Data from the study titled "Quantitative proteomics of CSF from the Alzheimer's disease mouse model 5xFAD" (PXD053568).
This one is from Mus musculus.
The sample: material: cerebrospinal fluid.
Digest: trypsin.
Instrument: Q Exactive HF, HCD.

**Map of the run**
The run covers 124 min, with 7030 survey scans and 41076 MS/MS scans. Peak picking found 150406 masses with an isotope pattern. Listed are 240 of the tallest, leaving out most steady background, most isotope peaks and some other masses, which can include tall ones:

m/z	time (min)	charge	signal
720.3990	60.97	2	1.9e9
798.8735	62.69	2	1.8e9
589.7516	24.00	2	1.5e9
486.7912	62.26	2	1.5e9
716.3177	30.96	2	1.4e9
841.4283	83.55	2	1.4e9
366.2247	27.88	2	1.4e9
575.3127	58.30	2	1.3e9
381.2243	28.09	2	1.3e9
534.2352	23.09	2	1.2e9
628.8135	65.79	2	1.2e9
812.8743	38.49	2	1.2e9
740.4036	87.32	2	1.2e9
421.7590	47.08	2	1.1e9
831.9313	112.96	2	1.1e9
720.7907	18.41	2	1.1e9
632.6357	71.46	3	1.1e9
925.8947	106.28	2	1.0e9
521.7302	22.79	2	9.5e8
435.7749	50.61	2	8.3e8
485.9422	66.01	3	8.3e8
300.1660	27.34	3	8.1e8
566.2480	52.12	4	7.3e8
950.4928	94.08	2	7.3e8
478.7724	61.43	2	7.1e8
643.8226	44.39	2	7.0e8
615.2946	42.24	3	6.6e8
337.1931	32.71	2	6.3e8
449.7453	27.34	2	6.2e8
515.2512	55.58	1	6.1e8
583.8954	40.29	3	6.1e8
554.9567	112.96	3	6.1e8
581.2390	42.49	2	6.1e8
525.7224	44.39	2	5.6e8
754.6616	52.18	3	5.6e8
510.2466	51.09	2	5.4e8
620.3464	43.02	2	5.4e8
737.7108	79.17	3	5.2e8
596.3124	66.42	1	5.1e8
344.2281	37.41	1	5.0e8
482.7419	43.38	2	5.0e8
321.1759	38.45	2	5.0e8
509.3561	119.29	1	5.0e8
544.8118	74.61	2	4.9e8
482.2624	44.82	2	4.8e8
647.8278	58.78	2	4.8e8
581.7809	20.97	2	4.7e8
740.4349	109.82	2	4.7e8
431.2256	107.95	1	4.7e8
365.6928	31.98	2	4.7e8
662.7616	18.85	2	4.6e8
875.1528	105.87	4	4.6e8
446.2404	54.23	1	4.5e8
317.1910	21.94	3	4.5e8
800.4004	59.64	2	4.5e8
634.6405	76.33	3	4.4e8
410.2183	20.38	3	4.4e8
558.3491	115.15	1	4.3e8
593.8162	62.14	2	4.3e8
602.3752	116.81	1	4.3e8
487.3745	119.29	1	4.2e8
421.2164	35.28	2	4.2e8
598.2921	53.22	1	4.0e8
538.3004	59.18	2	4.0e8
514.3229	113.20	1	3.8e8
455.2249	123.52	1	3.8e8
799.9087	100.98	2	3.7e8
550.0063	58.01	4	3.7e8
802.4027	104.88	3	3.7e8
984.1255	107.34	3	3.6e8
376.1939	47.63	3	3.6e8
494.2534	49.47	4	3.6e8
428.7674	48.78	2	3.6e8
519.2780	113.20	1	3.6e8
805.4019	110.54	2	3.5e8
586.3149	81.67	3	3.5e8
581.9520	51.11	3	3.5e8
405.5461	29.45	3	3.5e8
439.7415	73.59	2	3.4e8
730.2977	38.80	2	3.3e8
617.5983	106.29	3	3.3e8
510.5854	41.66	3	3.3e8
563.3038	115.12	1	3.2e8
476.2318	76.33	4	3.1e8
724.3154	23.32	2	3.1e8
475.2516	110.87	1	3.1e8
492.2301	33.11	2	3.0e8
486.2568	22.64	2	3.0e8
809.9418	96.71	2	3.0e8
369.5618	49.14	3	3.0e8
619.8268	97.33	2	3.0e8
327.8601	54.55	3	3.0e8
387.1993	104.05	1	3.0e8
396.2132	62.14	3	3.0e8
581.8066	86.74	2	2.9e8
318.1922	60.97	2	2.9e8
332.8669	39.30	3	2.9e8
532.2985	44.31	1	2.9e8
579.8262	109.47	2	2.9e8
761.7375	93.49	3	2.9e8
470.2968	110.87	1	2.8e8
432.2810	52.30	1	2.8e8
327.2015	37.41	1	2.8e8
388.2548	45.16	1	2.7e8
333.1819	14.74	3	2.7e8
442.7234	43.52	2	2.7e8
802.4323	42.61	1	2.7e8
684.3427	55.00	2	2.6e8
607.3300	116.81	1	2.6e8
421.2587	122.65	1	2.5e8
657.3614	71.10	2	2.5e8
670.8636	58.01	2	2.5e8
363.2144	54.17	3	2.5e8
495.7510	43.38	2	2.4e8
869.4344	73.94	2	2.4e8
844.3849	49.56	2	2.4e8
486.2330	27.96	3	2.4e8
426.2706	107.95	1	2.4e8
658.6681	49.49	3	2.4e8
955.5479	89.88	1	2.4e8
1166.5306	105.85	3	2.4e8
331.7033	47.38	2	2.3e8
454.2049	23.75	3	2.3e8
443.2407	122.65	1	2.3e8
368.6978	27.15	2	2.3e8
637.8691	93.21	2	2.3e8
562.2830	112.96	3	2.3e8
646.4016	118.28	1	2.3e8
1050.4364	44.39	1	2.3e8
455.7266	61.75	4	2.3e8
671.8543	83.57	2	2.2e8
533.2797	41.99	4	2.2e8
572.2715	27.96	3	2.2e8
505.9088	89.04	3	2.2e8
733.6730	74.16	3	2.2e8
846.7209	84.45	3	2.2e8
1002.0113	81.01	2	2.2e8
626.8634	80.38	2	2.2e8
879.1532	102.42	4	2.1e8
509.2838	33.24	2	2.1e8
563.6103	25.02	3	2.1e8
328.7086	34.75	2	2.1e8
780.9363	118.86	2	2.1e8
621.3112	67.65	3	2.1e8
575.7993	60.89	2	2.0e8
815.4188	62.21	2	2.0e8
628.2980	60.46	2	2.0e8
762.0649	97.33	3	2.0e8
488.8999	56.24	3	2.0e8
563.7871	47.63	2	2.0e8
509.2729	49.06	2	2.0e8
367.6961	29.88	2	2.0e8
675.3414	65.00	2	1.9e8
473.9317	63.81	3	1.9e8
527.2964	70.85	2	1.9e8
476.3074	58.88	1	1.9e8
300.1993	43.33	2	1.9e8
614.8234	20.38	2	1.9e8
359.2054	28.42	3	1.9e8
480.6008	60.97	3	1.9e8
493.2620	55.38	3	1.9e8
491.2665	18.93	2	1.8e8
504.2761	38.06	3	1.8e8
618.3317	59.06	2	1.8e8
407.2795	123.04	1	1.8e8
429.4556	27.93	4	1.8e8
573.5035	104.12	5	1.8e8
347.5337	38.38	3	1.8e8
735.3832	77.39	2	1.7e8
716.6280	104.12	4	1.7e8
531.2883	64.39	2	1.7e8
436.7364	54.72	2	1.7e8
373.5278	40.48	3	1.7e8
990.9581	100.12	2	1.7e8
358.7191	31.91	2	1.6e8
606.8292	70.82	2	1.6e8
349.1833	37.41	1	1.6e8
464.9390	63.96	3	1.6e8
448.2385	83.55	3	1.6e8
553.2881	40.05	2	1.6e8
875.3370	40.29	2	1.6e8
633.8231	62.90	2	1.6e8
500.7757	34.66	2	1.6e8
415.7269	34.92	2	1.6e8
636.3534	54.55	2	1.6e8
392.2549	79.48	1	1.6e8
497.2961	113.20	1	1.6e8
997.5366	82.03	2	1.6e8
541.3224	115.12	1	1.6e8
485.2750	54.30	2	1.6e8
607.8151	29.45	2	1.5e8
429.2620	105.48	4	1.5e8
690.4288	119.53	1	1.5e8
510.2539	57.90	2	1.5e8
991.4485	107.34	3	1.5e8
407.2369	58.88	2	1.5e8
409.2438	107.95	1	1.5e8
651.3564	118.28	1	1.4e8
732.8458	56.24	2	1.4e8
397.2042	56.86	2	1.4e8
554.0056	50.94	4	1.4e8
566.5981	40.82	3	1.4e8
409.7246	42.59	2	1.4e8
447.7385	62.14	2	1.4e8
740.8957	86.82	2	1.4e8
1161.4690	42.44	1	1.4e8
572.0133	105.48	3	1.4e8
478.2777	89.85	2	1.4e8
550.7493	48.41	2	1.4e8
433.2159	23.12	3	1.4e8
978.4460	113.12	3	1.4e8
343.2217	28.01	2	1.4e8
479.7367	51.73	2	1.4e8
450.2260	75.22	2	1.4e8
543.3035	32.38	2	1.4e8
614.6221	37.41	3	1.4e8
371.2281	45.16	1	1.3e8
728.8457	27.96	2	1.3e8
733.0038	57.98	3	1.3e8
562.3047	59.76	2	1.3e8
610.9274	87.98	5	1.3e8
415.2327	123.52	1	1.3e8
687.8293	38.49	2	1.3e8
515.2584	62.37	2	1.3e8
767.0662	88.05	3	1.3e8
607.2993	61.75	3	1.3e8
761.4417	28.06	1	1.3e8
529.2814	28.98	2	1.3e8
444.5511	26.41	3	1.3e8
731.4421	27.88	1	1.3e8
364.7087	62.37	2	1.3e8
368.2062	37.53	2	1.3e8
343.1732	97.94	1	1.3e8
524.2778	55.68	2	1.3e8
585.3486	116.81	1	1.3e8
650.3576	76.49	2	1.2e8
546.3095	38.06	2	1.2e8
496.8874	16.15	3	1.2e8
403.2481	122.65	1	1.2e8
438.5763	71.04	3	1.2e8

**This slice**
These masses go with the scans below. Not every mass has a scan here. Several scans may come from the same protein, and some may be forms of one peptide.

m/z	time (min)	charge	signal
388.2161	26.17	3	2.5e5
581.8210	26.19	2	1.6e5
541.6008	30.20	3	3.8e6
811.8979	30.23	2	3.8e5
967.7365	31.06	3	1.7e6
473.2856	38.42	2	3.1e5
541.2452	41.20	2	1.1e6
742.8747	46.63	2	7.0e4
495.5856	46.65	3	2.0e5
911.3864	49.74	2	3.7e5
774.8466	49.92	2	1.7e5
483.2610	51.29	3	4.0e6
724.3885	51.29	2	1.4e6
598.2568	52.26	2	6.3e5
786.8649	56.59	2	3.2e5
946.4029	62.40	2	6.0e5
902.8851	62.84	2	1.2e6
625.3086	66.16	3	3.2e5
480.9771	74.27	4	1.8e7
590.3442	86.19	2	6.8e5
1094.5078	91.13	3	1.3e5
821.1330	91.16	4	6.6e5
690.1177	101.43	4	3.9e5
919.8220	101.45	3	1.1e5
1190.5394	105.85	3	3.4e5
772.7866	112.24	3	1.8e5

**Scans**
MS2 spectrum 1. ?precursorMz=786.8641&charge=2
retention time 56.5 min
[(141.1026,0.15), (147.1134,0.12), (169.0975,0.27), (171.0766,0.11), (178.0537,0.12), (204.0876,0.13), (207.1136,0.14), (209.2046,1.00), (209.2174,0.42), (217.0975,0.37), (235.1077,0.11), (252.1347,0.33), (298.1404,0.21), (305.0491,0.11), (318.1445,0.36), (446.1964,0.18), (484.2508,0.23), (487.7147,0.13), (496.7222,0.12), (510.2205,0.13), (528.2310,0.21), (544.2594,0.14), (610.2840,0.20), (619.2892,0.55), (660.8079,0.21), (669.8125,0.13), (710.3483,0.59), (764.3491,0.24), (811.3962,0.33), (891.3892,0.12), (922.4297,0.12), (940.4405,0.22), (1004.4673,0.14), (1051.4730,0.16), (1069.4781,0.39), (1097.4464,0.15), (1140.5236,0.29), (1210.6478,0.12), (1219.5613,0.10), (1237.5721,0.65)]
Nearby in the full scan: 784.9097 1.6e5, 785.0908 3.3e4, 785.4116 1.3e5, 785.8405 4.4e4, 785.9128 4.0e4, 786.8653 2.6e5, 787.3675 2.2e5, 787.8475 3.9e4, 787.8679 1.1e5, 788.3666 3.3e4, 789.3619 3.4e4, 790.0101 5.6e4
Putative peptide: FSTPAEETPEHLGSA [0.99]
Source protein: Protein shisa-5 (Shisa5, Q9D7I0)
Fragment matches:
int(PA-CO) 141.1026
int(PA) 169.0975
a2 207.1136
b2-H2O 217.0975
b2 235.1077
int(PAE) 298.1404
b3-H2O 318.1445
y5 484.2508
int(PAEET) 528.2310
y12-H2O++ 610.2840
y12++ 619.2892
y13-H2O++ 660.8079
y13++ 669.8125
y7 710.3483
y8 811.3962
y9-H2O 922.4297
y9 940.4405
y10-H2O 1051.4730
y10 1069.4781
y11 1140.5236
y12-H2O 1219.5613
y12 1237.5721

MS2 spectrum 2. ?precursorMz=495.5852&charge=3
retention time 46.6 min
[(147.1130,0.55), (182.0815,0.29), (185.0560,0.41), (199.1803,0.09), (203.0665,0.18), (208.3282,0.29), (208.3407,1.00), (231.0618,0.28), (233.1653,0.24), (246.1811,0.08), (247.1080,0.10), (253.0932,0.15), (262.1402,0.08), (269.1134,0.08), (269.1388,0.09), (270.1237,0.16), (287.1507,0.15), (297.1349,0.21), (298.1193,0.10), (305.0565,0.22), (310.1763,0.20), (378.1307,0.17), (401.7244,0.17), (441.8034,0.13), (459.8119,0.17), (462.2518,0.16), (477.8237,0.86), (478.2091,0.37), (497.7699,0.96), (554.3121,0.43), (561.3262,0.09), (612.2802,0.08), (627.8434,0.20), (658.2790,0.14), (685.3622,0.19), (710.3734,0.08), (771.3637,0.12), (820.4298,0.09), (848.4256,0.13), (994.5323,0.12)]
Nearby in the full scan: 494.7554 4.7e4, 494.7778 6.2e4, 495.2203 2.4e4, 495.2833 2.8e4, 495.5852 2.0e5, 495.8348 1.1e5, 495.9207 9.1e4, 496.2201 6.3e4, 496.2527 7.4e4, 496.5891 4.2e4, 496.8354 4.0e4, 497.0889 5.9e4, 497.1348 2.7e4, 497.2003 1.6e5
Putative peptide: DDFIAGRPTTTYK [0.99]
Source protein: Adhesion G protein-coupled receptor L3 (Adgrl3, Q80TS3)
Fragment matches:
y1 147.1130
a2 203.0665
b2 231.0618
y2 310.1763
b3 378.1307
y8++ 462.2518
y9++ 497.7699
y10++ 554.3121
y11++ 627.8434
y12++ 685.3622
y6 710.3734
y9 994.5323

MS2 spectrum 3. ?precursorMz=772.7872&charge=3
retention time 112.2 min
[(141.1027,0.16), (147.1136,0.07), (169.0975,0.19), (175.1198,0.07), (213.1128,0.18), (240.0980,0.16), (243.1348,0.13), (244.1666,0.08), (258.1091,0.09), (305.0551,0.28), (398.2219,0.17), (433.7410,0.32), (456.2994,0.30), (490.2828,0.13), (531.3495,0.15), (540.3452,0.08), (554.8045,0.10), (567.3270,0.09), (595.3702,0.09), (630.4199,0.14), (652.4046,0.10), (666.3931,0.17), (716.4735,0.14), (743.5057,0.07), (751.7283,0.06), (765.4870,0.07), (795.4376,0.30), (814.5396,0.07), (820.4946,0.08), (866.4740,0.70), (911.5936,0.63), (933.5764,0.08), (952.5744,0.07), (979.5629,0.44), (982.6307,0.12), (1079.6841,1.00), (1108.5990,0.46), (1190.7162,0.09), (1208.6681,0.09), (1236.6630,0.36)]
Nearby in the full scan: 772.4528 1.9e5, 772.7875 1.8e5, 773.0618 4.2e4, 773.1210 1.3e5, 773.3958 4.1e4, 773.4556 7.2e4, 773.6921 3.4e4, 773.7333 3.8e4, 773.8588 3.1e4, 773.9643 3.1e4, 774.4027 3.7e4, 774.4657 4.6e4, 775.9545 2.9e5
Putative peptide: PSATLIARELLRTQGLSGLYR picked at isotope +1 [0.30] or something unlisted [0.70]
Fragment matches:
y1 175.1198
b12-H2O++ 652.4046

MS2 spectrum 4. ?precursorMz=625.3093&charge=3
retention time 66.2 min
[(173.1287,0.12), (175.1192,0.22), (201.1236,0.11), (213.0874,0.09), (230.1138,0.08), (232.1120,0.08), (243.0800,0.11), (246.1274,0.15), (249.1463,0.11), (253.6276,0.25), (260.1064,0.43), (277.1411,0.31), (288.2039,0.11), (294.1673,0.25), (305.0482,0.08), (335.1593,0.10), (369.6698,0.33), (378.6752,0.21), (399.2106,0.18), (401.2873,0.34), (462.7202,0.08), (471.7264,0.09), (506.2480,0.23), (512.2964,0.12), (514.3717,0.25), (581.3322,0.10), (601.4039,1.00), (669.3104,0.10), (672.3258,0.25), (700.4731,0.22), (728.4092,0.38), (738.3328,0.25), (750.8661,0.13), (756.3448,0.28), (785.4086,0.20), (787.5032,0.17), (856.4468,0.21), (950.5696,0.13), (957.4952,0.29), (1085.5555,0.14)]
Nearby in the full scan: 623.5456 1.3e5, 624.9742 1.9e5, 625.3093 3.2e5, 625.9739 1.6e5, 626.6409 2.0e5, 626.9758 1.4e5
Putative peptide: VC[+57.0215]ITQDAQTALC[+57.0215]ISHR picked at isotope +1 [0.99]
Source protein: Testican-3 (Spock3, Q8BKV0)
Fragment matches:
y1 175.1192
a2 232.1120
b2 260.1064
y2-H2O 294.1673
y3 399.2106
y4 512.2964
y5 672.3258
y13++ 750.8661
y6 785.4086
y7 856.4468
y8 957.4952
y9 1085.5555

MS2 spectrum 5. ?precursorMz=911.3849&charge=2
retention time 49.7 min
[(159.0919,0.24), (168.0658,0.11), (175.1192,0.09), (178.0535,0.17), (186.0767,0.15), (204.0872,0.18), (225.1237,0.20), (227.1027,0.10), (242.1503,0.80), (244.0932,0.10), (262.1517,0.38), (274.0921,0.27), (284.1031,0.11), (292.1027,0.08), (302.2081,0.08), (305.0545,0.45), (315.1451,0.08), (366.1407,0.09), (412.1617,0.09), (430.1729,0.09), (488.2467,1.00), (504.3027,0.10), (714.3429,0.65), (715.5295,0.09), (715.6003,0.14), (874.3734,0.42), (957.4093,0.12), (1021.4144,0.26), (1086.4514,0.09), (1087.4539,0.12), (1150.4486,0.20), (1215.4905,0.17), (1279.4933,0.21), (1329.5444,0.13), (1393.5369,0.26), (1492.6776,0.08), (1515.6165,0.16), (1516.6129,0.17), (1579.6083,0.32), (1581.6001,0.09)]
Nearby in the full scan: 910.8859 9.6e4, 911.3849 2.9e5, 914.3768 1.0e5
Putative peptide: IQWNEEM[+15.9949]C[+57.0215]PEPESR picked at isotope +1 [0.99]
Source protein: Protein shisa-5 (Shisa5, Q9D7I0)
Fragment matches:
immonium W 159.0919
y1 175.1192
b2-NH3 225.1237
int(PE) 227.1027
b2 242.1503
int(NE) 244.0932
y2 262.1517
int(QW) 315.1451
int(WNE-H2O) 412.1617
int(WNE) 430.1729
y4 488.2467
y6 714.3429
y7 874.3734
y8-CH4SO 957.4093
y8 1021.4144
y9-CH4SO 1086.4514
y9-CH4SO M+1 1087.4539
y9 1150.4486
y10-CH4SO 1215.4905
y10 1279.4933
y11-CH4SO 1329.5444
y11 1393.5369
y12-CH4SO 1515.6165
y12-CH4SO M+1 1516.6129
y12 1579.6083

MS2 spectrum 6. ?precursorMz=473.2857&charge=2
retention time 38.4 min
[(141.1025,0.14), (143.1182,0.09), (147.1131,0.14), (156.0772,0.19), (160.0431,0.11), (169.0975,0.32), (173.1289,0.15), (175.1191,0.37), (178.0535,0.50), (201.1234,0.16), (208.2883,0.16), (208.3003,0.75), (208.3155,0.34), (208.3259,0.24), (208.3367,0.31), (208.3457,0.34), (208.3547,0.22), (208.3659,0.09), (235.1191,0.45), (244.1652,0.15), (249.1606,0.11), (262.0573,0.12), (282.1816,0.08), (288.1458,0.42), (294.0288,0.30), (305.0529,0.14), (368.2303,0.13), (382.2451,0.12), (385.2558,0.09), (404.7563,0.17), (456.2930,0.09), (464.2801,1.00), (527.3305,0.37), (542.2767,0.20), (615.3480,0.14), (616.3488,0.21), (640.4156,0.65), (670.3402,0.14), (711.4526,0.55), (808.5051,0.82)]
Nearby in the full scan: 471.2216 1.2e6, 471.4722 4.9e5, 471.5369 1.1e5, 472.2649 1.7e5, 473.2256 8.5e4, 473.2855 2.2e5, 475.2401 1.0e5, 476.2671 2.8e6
Putative peptide: HPALAAPLR [0.99]
Source protein: Adhesion G protein-coupled receptor L3 (Adgrl3, Q80TS3)
Fragment matches:
int(PA-CO) 141.1025
int(PA) 169.0975
y1 175.1191
b2 235.1191
int(PAL) 282.1816
b3-H2O 288.1458
y3-NH3 368.2303
y3 385.2558
y8++ 404.7563
y4 456.2930
prec-H2O++ 464.2801
y5 527.3305
y6 640.4156
y7 711.4526
y8 808.5051

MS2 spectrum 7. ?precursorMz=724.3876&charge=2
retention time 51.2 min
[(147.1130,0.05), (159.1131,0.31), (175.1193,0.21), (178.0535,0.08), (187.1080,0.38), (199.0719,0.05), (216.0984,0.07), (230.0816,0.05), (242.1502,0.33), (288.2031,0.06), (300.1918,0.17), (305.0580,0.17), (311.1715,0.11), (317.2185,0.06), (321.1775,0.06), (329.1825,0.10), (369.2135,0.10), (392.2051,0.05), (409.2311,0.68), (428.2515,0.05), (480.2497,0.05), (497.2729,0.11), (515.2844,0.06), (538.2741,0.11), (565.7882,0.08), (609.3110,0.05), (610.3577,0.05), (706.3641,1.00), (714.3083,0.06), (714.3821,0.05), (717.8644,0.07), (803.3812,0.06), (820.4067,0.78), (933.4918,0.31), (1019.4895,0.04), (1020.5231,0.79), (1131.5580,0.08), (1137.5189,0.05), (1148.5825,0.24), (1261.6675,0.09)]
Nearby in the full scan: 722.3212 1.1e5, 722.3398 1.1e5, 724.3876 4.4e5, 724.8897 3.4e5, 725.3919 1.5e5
Putative peptide: SVLQSINPAEPHR [0.99]
Source protein: Semaphorin-7A (Sema7a, Q9QUR8)
Fragment matches:
a2 159.1131
y1 175.1193
b2 187.1080
int(QS) 216.0984
int(LQ) 242.1502
b3 300.1918
int(LQS-H2O) 311.1715
int(LQS) 329.1825
y3-NH3 392.2051
y3 409.2311
b4 428.2515
b5-H2O 497.2729
b5 515.2844
y4 538.2741
y10-H2O++ 565.7882
y5 609.3110
b6-H2O 610.3577
y6 706.3641
y7-NH3 803.3812
y7 820.4067
y8 933.4918
y9 1020.5231
y10-NH3 1131.5580
y10 1148.5825
y11 1261.6675

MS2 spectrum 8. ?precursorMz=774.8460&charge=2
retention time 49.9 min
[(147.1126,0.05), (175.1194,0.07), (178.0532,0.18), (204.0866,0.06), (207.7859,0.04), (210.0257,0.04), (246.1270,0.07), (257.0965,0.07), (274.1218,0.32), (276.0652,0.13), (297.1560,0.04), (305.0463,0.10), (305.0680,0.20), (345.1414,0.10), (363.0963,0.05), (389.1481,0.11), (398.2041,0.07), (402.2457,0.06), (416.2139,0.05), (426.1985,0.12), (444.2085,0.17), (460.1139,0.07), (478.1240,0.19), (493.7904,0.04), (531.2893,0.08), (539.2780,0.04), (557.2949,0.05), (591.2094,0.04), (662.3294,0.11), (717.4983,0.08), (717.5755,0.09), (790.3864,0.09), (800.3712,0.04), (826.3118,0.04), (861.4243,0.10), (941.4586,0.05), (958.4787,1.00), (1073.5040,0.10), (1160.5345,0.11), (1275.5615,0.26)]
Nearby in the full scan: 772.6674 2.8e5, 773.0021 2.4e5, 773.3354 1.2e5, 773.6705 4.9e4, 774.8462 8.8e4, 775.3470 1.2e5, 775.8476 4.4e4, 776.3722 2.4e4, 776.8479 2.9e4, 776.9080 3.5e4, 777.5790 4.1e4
Putative peptide: IC[+57.0215]DSDPAQMENIR [0.99]
Source protein: Adhesion G protein-coupled receptor L3 (Adgrl3, Q80TS3)
Fragment matches:
y1 175.1194
a2 246.1270
b2 274.1218
int(C[+57.0215]D) 276.0652
int(PAQ) 297.1560
int(C[+57.0215]DS) 363.0963
b3 389.1481
y3 402.2457
int(C[+57.0215]DSD) 478.1240
y4 531.2893
b5 591.2094
y5 662.3294
y6 790.3864
y7 861.4243
y8-NH3 941.4586
y8 958.4787
y9 1073.5040
y10 1160.5345
y11 1275.5615

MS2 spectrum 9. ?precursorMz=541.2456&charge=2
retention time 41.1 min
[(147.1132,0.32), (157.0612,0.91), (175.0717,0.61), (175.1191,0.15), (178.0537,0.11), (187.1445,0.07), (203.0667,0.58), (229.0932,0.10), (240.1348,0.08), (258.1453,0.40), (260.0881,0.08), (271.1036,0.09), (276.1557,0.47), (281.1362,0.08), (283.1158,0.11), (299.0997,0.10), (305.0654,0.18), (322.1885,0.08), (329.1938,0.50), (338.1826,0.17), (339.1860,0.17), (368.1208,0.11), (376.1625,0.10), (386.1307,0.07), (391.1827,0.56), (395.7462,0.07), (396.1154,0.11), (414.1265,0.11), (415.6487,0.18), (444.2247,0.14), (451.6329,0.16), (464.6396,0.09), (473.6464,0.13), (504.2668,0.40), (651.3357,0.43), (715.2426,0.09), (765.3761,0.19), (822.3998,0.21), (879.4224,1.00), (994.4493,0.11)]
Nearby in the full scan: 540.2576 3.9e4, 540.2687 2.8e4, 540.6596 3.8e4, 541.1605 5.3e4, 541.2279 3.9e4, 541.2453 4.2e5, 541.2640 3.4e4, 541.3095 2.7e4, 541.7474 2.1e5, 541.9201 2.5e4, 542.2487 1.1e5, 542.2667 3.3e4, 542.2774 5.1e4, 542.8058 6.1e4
Putative peptide: SDGGNFLDEK [0.99]
Source protein: Testican-3 (Spock3, Q8BKV0)
Fragment matches:
y1 147.1132
a2 175.0717
b2 203.0667
int(GGN) 229.0932
y2-H2O 258.1453
b3 260.0881
y2 276.1557
b4-H2O 299.0997
int(GGNF) 376.1625
y3 391.1827
b5-NH3 414.1265
y4 504.2668
y5 651.3357
y6 765.3761
y7 822.3998
y8 879.4224
y9 994.4493

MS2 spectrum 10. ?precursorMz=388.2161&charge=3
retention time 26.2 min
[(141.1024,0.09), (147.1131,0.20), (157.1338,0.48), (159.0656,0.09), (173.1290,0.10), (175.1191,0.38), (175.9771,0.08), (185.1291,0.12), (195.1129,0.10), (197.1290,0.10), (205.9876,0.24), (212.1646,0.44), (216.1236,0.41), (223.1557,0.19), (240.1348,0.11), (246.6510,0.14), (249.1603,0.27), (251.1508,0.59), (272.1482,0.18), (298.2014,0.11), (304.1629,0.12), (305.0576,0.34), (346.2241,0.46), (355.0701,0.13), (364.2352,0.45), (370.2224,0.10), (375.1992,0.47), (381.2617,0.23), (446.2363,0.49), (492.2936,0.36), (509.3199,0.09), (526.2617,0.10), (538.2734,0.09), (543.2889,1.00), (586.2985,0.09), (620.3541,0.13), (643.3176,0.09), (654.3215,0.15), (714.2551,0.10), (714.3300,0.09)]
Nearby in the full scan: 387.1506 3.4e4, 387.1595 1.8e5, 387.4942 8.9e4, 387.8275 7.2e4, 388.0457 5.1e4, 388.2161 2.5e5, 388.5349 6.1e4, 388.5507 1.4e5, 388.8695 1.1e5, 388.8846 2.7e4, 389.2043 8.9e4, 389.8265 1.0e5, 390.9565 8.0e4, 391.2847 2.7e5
Putative peptide: HLLQQPAAER [0.99]
Source protein: Adhesion G protein-coupled receptor L3 (Adgrl3, Q80TS3)
Fragment matches:
y1 175.1191
a2 223.1557
int(PAA) 240.1348
b4++ 246.6510
b2 251.1508
y5++ 272.1482
y2 304.1629
b3-H2O 346.2241
b3 364.2352
y3 375.1992
y4 446.2363
b4 492.2936
y5-NH3 526.2617
y5 543.2889
b5 620.3541
y6-NH3 654.3215

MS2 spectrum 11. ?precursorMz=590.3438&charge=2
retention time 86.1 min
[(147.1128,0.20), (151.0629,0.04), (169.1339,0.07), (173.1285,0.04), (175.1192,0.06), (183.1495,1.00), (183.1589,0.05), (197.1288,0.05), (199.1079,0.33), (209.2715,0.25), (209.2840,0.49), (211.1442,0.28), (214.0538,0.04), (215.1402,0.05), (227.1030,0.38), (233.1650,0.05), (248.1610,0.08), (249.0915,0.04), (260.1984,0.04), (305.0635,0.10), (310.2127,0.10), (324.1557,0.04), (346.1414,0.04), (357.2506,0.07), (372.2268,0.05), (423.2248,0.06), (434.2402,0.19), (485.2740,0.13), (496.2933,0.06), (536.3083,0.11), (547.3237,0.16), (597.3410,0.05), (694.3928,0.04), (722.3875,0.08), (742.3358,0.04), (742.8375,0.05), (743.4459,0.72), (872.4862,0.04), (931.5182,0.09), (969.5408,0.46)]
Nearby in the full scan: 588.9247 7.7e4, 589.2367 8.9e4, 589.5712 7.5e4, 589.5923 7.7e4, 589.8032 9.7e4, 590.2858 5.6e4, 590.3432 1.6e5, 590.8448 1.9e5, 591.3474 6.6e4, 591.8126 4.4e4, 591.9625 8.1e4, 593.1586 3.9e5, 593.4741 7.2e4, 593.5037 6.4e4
Putative peptide: PLPEPVLWTK [0.99]
Source protein: Cell adhesion molecule 2 (Cadm2, Q8BLQ9)
Fragment matches:
y1 147.1128
int(PV-CO) 169.1339
a2 183.1495
int(PV) 197.1288
int(PE-CO) 199.1079
b2 211.1442
int(PE) 227.1030
y2 248.1610
int(PVL) 310.2127
int(PEP) 324.1557
y6++ 372.2268
int(PEPV) 423.2248
y3 434.2402
y8++ 485.2740
int(PVLW) 496.2933
int(PEPVL) 536.3083
y4 547.3237
int(PVLWT) 597.3410
int(PEPVLW) 722.3875
y6 743.4459
y7 872.4862
y8 969.5408

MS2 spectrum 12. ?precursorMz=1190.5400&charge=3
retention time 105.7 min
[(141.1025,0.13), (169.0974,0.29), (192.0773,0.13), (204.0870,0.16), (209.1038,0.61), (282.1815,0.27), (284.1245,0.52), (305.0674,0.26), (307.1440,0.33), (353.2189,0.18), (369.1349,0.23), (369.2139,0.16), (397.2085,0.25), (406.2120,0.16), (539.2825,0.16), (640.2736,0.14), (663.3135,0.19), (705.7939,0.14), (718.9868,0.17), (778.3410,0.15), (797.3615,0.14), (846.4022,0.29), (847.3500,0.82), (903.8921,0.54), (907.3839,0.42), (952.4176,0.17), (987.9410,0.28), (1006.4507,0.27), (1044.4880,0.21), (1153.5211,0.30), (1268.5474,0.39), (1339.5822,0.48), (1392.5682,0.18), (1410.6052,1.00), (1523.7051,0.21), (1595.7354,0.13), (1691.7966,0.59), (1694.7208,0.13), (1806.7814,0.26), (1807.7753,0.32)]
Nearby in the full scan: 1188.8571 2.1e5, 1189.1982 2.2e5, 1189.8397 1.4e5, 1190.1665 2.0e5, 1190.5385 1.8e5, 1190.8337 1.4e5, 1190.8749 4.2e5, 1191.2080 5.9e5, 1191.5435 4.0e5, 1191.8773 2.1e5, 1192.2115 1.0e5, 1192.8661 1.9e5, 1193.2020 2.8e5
Putative peptide: not identified

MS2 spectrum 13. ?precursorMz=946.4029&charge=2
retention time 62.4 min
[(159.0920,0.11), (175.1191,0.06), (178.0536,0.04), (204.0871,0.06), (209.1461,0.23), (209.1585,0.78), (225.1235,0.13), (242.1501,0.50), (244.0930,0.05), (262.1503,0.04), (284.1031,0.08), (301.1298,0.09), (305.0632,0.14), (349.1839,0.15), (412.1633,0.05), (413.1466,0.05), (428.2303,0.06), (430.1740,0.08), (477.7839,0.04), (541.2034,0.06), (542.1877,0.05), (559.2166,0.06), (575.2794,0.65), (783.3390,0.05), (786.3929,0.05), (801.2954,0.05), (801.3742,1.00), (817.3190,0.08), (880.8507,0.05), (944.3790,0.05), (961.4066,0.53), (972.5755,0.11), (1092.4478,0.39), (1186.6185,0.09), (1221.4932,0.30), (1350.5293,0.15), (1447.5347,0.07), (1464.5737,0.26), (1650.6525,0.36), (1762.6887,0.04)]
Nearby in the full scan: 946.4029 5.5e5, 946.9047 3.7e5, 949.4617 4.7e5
Putative peptide: IQWNEEMC[+57.0215]PEPESSR [0.99]
Source protein: a variant or close relative of Protein shisa-5 (Shisa5, Q9D7I0)
Fragment matches:
immonium W 159.0920
y1 175.1191
b2-NH3 225.1235
b2 242.1501
int(NE) 244.0930
y2 262.1503
int(WN) 301.1298
y3 349.1839
int(WNE-H2O) 412.1633
b3 428.2303
int(WNE) 430.1740
int(WNEE) 559.2166
y5 575.2794
b6-NH3 783.3390
y7 801.3742
y13-NH3++ 817.3190
y14-H2O++ 880.8507
y8-NH3 944.3790
y8 961.4066
y9 1092.4478
y10 1221.4932
y11 1350.5293
y12-NH3 1447.5347
y12 1464.5737
y13 1650.6525

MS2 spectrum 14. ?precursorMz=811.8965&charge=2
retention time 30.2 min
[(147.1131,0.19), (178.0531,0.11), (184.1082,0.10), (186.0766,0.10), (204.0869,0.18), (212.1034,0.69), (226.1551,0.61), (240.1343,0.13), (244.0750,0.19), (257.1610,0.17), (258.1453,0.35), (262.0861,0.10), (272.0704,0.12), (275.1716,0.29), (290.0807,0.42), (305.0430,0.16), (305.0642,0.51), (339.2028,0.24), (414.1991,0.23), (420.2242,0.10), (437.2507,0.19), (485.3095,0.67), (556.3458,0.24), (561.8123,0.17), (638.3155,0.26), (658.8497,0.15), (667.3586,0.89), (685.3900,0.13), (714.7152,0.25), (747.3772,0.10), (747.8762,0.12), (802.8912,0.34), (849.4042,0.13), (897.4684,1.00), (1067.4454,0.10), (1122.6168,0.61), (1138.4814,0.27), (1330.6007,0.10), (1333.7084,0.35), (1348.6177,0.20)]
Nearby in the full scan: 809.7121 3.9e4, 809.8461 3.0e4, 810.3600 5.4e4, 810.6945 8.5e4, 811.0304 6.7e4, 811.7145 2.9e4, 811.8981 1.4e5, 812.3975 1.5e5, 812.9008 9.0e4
Putative peptide: EC[+57.0215]PNPKPDEAPLQK [0.99]
Source protein: Semaphorin-7A (Sema7a, Q9QUR8)
Fragment matches:
y1 147.1131
int(PN-CO) 184.1082
int(PN) 212.1034
int(PK) 226.1551
y2-H2O 257.1610
y2-NH3 258.1453
a2 262.0861
b2-H2O 272.0704
y2 275.1716
b2 290.0807
int(PLQ) 339.2028
int(PNPK) 437.2507
y4 485.3095
y5 556.3458
y10++ 561.8123
int(PKPDEA) 638.3155
y12-NH3++ 658.8497
y12++ 667.3586
y6 685.3900
y13++ 747.3772
y13++ M+1 747.8762
prec-H2O++ 802.8912
y8 897.4684
b9 1067.4454
y10 1122.6168
b10 1138.4814
b12-H2O 1330.6007
y12 1333.7084
b12 1348.6177

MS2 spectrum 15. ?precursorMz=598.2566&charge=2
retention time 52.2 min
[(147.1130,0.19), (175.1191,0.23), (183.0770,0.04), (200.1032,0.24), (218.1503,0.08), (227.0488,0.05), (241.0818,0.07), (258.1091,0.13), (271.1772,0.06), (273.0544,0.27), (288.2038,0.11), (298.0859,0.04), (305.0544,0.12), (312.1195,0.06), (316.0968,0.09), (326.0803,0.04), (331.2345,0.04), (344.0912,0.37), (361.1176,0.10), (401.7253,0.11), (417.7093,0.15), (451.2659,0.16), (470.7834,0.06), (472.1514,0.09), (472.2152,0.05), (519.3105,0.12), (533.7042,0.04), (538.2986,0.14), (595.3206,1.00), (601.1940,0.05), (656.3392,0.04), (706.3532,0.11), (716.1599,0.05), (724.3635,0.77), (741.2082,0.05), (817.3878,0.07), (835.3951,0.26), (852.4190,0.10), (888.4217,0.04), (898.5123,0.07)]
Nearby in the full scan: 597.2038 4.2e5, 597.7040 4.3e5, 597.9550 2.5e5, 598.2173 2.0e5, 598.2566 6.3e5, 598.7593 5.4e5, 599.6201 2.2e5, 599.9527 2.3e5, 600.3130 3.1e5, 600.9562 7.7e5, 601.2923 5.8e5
Putative peptide: C[+39.9949]EAQEGSYLR [0.75] or something unlisted [0.25]
Source protein: Semaphorin-7A (Sema7a, Q9QUR8), if the peptide is right
Fragment matches:
y1 175.1191
int(AQ) 200.1032
int(QE) 258.1091
y2-NH3 271.1772
b2 273.0544
y2 288.2038
a3 316.0968
b3-H2O 326.0803
b3 344.0912
y7-H2O++ 417.7093
y3 451.2659
b4 472.1514
y4 538.2986
y5 595.3206
b5 601.1940
y6-H2O 706.3532
y6 724.3635
y7-NH3 835.3951
y7 852.4190

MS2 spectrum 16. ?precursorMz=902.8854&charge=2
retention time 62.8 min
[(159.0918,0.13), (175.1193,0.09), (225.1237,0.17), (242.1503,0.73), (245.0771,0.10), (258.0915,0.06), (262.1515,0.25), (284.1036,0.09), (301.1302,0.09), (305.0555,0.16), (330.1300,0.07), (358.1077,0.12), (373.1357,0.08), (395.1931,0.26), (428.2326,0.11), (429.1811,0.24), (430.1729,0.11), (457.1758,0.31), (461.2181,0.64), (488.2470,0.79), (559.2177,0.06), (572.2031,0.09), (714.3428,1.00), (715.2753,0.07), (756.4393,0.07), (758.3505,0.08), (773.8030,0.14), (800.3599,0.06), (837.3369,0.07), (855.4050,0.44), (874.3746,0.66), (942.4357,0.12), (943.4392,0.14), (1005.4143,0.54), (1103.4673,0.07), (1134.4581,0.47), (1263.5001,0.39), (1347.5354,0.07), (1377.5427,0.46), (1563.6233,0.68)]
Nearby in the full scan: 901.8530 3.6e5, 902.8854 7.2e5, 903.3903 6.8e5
Putative peptide: IQWNEEMC[+57.0215]PEPESR [0.99]
Source protein: Protein shisa-5 (Shisa5, Q9D7I0)
Fragment matches:
immonium W 159.0918
y1 175.1193
b2-NH3 225.1237
b2 242.1503
int(C[+57.0215]P) 258.0915
y2 262.1515
int(WN) 301.1302
int(NEE) 373.1357
b3 428.2326
y7-NH3++ 429.1811
int(WNE) 430.1729
y4 488.2470
y9-NH3++ 559.2177
y6 714.3428
y12-NH3++ 773.8030
b6 800.3599
y13-H2O++ 837.3369
y7 874.3746
y8 1005.4143
y9 1134.4581
y10 1263.5001
y11 1377.5427
y12 1563.6233

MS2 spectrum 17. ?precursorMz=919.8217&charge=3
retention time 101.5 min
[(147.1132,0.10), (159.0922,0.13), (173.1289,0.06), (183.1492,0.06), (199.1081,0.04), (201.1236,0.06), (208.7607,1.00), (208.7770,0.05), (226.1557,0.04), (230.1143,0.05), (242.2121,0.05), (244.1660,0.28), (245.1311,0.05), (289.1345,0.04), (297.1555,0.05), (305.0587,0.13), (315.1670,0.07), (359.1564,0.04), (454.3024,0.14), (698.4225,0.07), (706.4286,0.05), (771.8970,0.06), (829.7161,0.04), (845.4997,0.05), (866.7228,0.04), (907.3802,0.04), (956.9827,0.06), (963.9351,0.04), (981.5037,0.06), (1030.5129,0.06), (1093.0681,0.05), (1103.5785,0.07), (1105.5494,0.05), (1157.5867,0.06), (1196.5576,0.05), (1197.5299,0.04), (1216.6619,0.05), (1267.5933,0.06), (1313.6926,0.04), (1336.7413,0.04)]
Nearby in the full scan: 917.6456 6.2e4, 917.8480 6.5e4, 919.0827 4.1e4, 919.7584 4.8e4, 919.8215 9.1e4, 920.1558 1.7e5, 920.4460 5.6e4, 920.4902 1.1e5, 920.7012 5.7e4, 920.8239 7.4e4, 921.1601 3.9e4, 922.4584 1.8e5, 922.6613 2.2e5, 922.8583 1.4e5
Putative peptide: LSNLQQLHLEHNNLEEFPFPLPK [0.90]
Source protein: Osteomodulin (Omd, O35103)
Fragment matches:
y1 147.1132
a2 173.1289
b2 201.1236
y2-H2O 226.1557
y2 244.1660
b3-H2O 297.1555
b3 315.1670
y4 454.3024
y6 698.4225
y7 845.4997
b16++ 956.9827
b17++ 1030.5129
y18-NH3++ 1093.0681
y9 1103.5785
y10 1216.6619
b11 1313.6926

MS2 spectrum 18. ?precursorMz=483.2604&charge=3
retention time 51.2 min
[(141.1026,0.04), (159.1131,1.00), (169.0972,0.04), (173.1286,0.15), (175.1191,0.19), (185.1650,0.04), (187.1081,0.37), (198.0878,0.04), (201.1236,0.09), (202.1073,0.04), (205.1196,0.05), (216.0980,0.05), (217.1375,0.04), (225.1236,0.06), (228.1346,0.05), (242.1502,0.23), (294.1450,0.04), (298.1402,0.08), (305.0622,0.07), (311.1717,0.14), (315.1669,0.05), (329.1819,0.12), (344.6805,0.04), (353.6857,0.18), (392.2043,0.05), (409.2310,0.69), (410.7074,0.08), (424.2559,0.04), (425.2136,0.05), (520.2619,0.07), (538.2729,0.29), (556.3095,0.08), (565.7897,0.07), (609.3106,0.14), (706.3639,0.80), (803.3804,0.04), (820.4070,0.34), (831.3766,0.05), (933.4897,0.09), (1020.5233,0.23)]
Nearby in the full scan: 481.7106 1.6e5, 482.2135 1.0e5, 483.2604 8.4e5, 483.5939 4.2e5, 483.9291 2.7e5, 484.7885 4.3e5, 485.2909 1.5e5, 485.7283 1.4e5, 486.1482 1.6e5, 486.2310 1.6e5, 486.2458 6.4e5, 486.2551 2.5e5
The same neutral mass as scan 7, in a different charge state and at about the same time. Shared peaks include scan 7's y1, y3, y4, y5, y6, y7, y8 and y9.
Putative peptide: SVLQSINPAEPHR [0.99]
Source protein: Semaphorin-7A (Sema7a, Q9QUR8)
Fragment matches:
a2 159.1131
b2-H2O 169.0972
int(SI-CO) 173.1286
y1 175.1191
b2 187.1081
int(QS-H2O) 198.0878
int(SI) 201.1236
y3++ 205.1196
int(QS) 216.0980
int(IN) 228.1346
int(LQ) 242.1502
int(PAE) 298.1402
int(LQS-H2O) 311.1717
int(SIN) 315.1669
int(LQS) 329.1819
y6-H2O++ 344.6805
y6++ 353.6857
y3-NH3 392.2043
y3 409.2310
y7++ 410.7074
y4-H2O 520.2619
y4 538.2729
y10-H2O++ 565.7897
y5 609.3106
y6 706.3639
y7-NH3 803.3804
y7 820.4070
y8 933.4897
y9 1020.5233

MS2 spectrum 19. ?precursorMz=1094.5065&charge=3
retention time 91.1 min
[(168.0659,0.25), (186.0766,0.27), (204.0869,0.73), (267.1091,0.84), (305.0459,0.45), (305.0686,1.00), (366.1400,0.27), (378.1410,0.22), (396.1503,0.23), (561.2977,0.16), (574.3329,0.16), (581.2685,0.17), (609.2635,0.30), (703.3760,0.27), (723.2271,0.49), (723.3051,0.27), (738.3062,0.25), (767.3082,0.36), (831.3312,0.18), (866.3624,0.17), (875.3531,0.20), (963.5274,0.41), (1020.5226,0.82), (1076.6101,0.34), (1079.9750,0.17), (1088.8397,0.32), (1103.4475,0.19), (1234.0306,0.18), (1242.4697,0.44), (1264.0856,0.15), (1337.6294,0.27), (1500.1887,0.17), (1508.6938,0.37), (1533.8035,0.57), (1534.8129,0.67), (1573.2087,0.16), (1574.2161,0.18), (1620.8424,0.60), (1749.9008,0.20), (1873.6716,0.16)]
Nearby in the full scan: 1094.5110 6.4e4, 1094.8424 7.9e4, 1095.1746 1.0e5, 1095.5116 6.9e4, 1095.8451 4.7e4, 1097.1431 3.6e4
Putative peptide: HEENVEQSC[+57.0215]EPGHQSPSC[+57.0215]ILFIENLTAR [0.90]
Source protein: Semaphorin-7A (Sema7a, Q9QUR8)
Fragment matches:
b2 267.1091
b3-H2O 378.1410
b3 396.1503
y5 574.3329
a5 581.2685
b5 609.2635
y6 703.3760
b6 738.3062
b13++ 767.3082
b14++ 831.3312
b7 866.3624
y8 963.5274
y18++ 1020.5226
y9 1076.6101
prec-NH3+++ 1088.8397
b19++ 1103.4475
b10 1242.4697
y22-NH3++ 1264.0856
y13 1533.8035
y13 M+1 1534.8129
y14 1620.8424

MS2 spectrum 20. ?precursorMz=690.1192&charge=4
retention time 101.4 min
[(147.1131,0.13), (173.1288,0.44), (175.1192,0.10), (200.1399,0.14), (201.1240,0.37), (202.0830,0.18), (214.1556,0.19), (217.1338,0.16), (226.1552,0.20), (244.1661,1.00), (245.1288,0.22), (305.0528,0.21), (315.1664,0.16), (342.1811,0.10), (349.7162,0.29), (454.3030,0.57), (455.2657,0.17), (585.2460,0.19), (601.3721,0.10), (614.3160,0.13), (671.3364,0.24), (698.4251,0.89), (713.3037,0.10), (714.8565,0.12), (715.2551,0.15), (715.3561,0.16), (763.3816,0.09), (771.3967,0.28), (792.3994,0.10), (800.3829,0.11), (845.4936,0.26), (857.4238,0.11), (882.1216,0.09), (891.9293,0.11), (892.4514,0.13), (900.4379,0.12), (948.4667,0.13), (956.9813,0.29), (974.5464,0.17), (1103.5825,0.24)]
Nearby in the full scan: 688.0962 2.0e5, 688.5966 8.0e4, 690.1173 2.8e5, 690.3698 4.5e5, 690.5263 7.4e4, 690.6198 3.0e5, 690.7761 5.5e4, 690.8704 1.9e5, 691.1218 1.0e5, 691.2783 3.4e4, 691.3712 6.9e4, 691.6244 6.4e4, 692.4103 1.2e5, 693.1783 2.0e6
The same neutral mass as scan 17, at another charge and at about the same time. Shared peaks include that scan's b3, b16++, y1, y2, y4, y6, y7 and y9.
Putative peptide: LSNLQQLHLEHNNLEEFPFPLPK [0.99]
Source protein: Osteomodulin (Omd, O35103)
Fragment matches:
y1 147.1131
a2 173.1288
b2 201.1240
int(SN) 202.0830
int(FP-CO) 217.1338
y2-H2O 226.1552
y2 244.1661
int(FP) 245.1288
b3 315.1664
int(PFP) 342.1811
y6++ 349.7162
y4 454.3030
int(PFPL) 455.2657
y5 601.3721
y6 698.4251
b13++ 771.3967
y7 845.4936
y22+++ 882.1216
b15++ 892.4514
b16-NH3++ 948.4667
b16++ 956.9813
y9 1103.5825

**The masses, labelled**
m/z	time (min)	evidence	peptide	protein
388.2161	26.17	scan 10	HLLQQPAAER	Adgrl3
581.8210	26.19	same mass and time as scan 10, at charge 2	HLLQQPAAER	Adgrl3
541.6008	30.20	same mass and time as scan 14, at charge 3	EC[+57.0215]PNPKPDEAPLQK	Sema7a
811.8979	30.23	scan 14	EC[+57.0215]PNPKPDEAPLQK	Sema7a
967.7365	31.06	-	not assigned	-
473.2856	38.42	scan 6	HPALAAPLR	Adgrl3
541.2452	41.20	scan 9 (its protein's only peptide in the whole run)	SDGGNFLDEK	Spock3 (rests on one peptide)
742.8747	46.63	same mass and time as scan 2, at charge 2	DDFIAGRPTTTYK	Adgrl3
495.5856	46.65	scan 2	DDFIAGRPTTTYK	Adgrl3
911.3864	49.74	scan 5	IQWNEEM[+15.9949]C[+57.0215]PEPESR picked at isotope +1	Shisa5
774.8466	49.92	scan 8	IC[+57.0215]DSDPAQMENIR	Adgrl3
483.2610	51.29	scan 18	SVLQSINPAEPHR	Sema7a
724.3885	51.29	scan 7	SVLQSINPAEPHR	Sema7a
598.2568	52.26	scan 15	C[+39.9949]EAQEGSYLR (uncertain)	Sema7a, if the peptide is right
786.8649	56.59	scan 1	FSTPAEETPEHLGSA	Shisa5
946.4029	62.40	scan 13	IQWNEEMC[+57.0215]PEPESSR	a variant or close relative of Shisa5
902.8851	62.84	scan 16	IQWNEEMC[+57.0215]PEPESR	Shisa5
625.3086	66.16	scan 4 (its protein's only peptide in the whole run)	VC[+57.0215]ITQDAQTALC[+57.0215]ISHR picked at isotope +1	Spock3 (rests on one peptide)
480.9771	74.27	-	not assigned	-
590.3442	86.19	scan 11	PLPEPVLWTK	Cadm2
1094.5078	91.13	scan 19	HEENVEQSC[+57.0215]EPGHQSPSC[+57.0215]ILFIENLTAR	Sema7a
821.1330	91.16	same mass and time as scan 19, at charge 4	HEENVEQSC[+57.0215]EPGHQSPSC[+57.0215]ILFIENLTAR	Sema7a
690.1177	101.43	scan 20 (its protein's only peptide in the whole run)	LSNLQQLHLEHNNLEEFPFPLPK	Omd (rests on one peptide)
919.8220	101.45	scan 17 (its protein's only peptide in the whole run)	LSNLQQLHLEHNNLEEFPFPLPK	Omd (rests on one peptide)
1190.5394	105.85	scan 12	not assigned	-
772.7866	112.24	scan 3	PSATLIARELLRTQGLSGLYR picked at isotope +1 (only a guess)	-

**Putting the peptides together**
- Scans 1, 5, 13 and 16: 3 peptides of Protein shisa-5 (Shisa5, Q9D7I0) or of its close relatives.
- Scans 2, 6, 8 and 10: 4 peptides of Adhesion G protein-coupled receptor L3 (Adgrl3, Q80TS3). These scans cover residues 26-34, 48-57, 133-145 and 257-269 of its 1537 residues.
- Scans 4 and 9: 2 peptides of Testican-3 (Spock3, Q8BKV0). These scans cover residues 33-42 and 100-115 of its 436 residues.
- Scans 7, 14, 18 and 19: 3 peptides of Semaphorin-7A (Sema7a, Q9QUR8). These scans cover residues 525-551 and 577-604 of its 664 residues. Scan 15 may belong here too.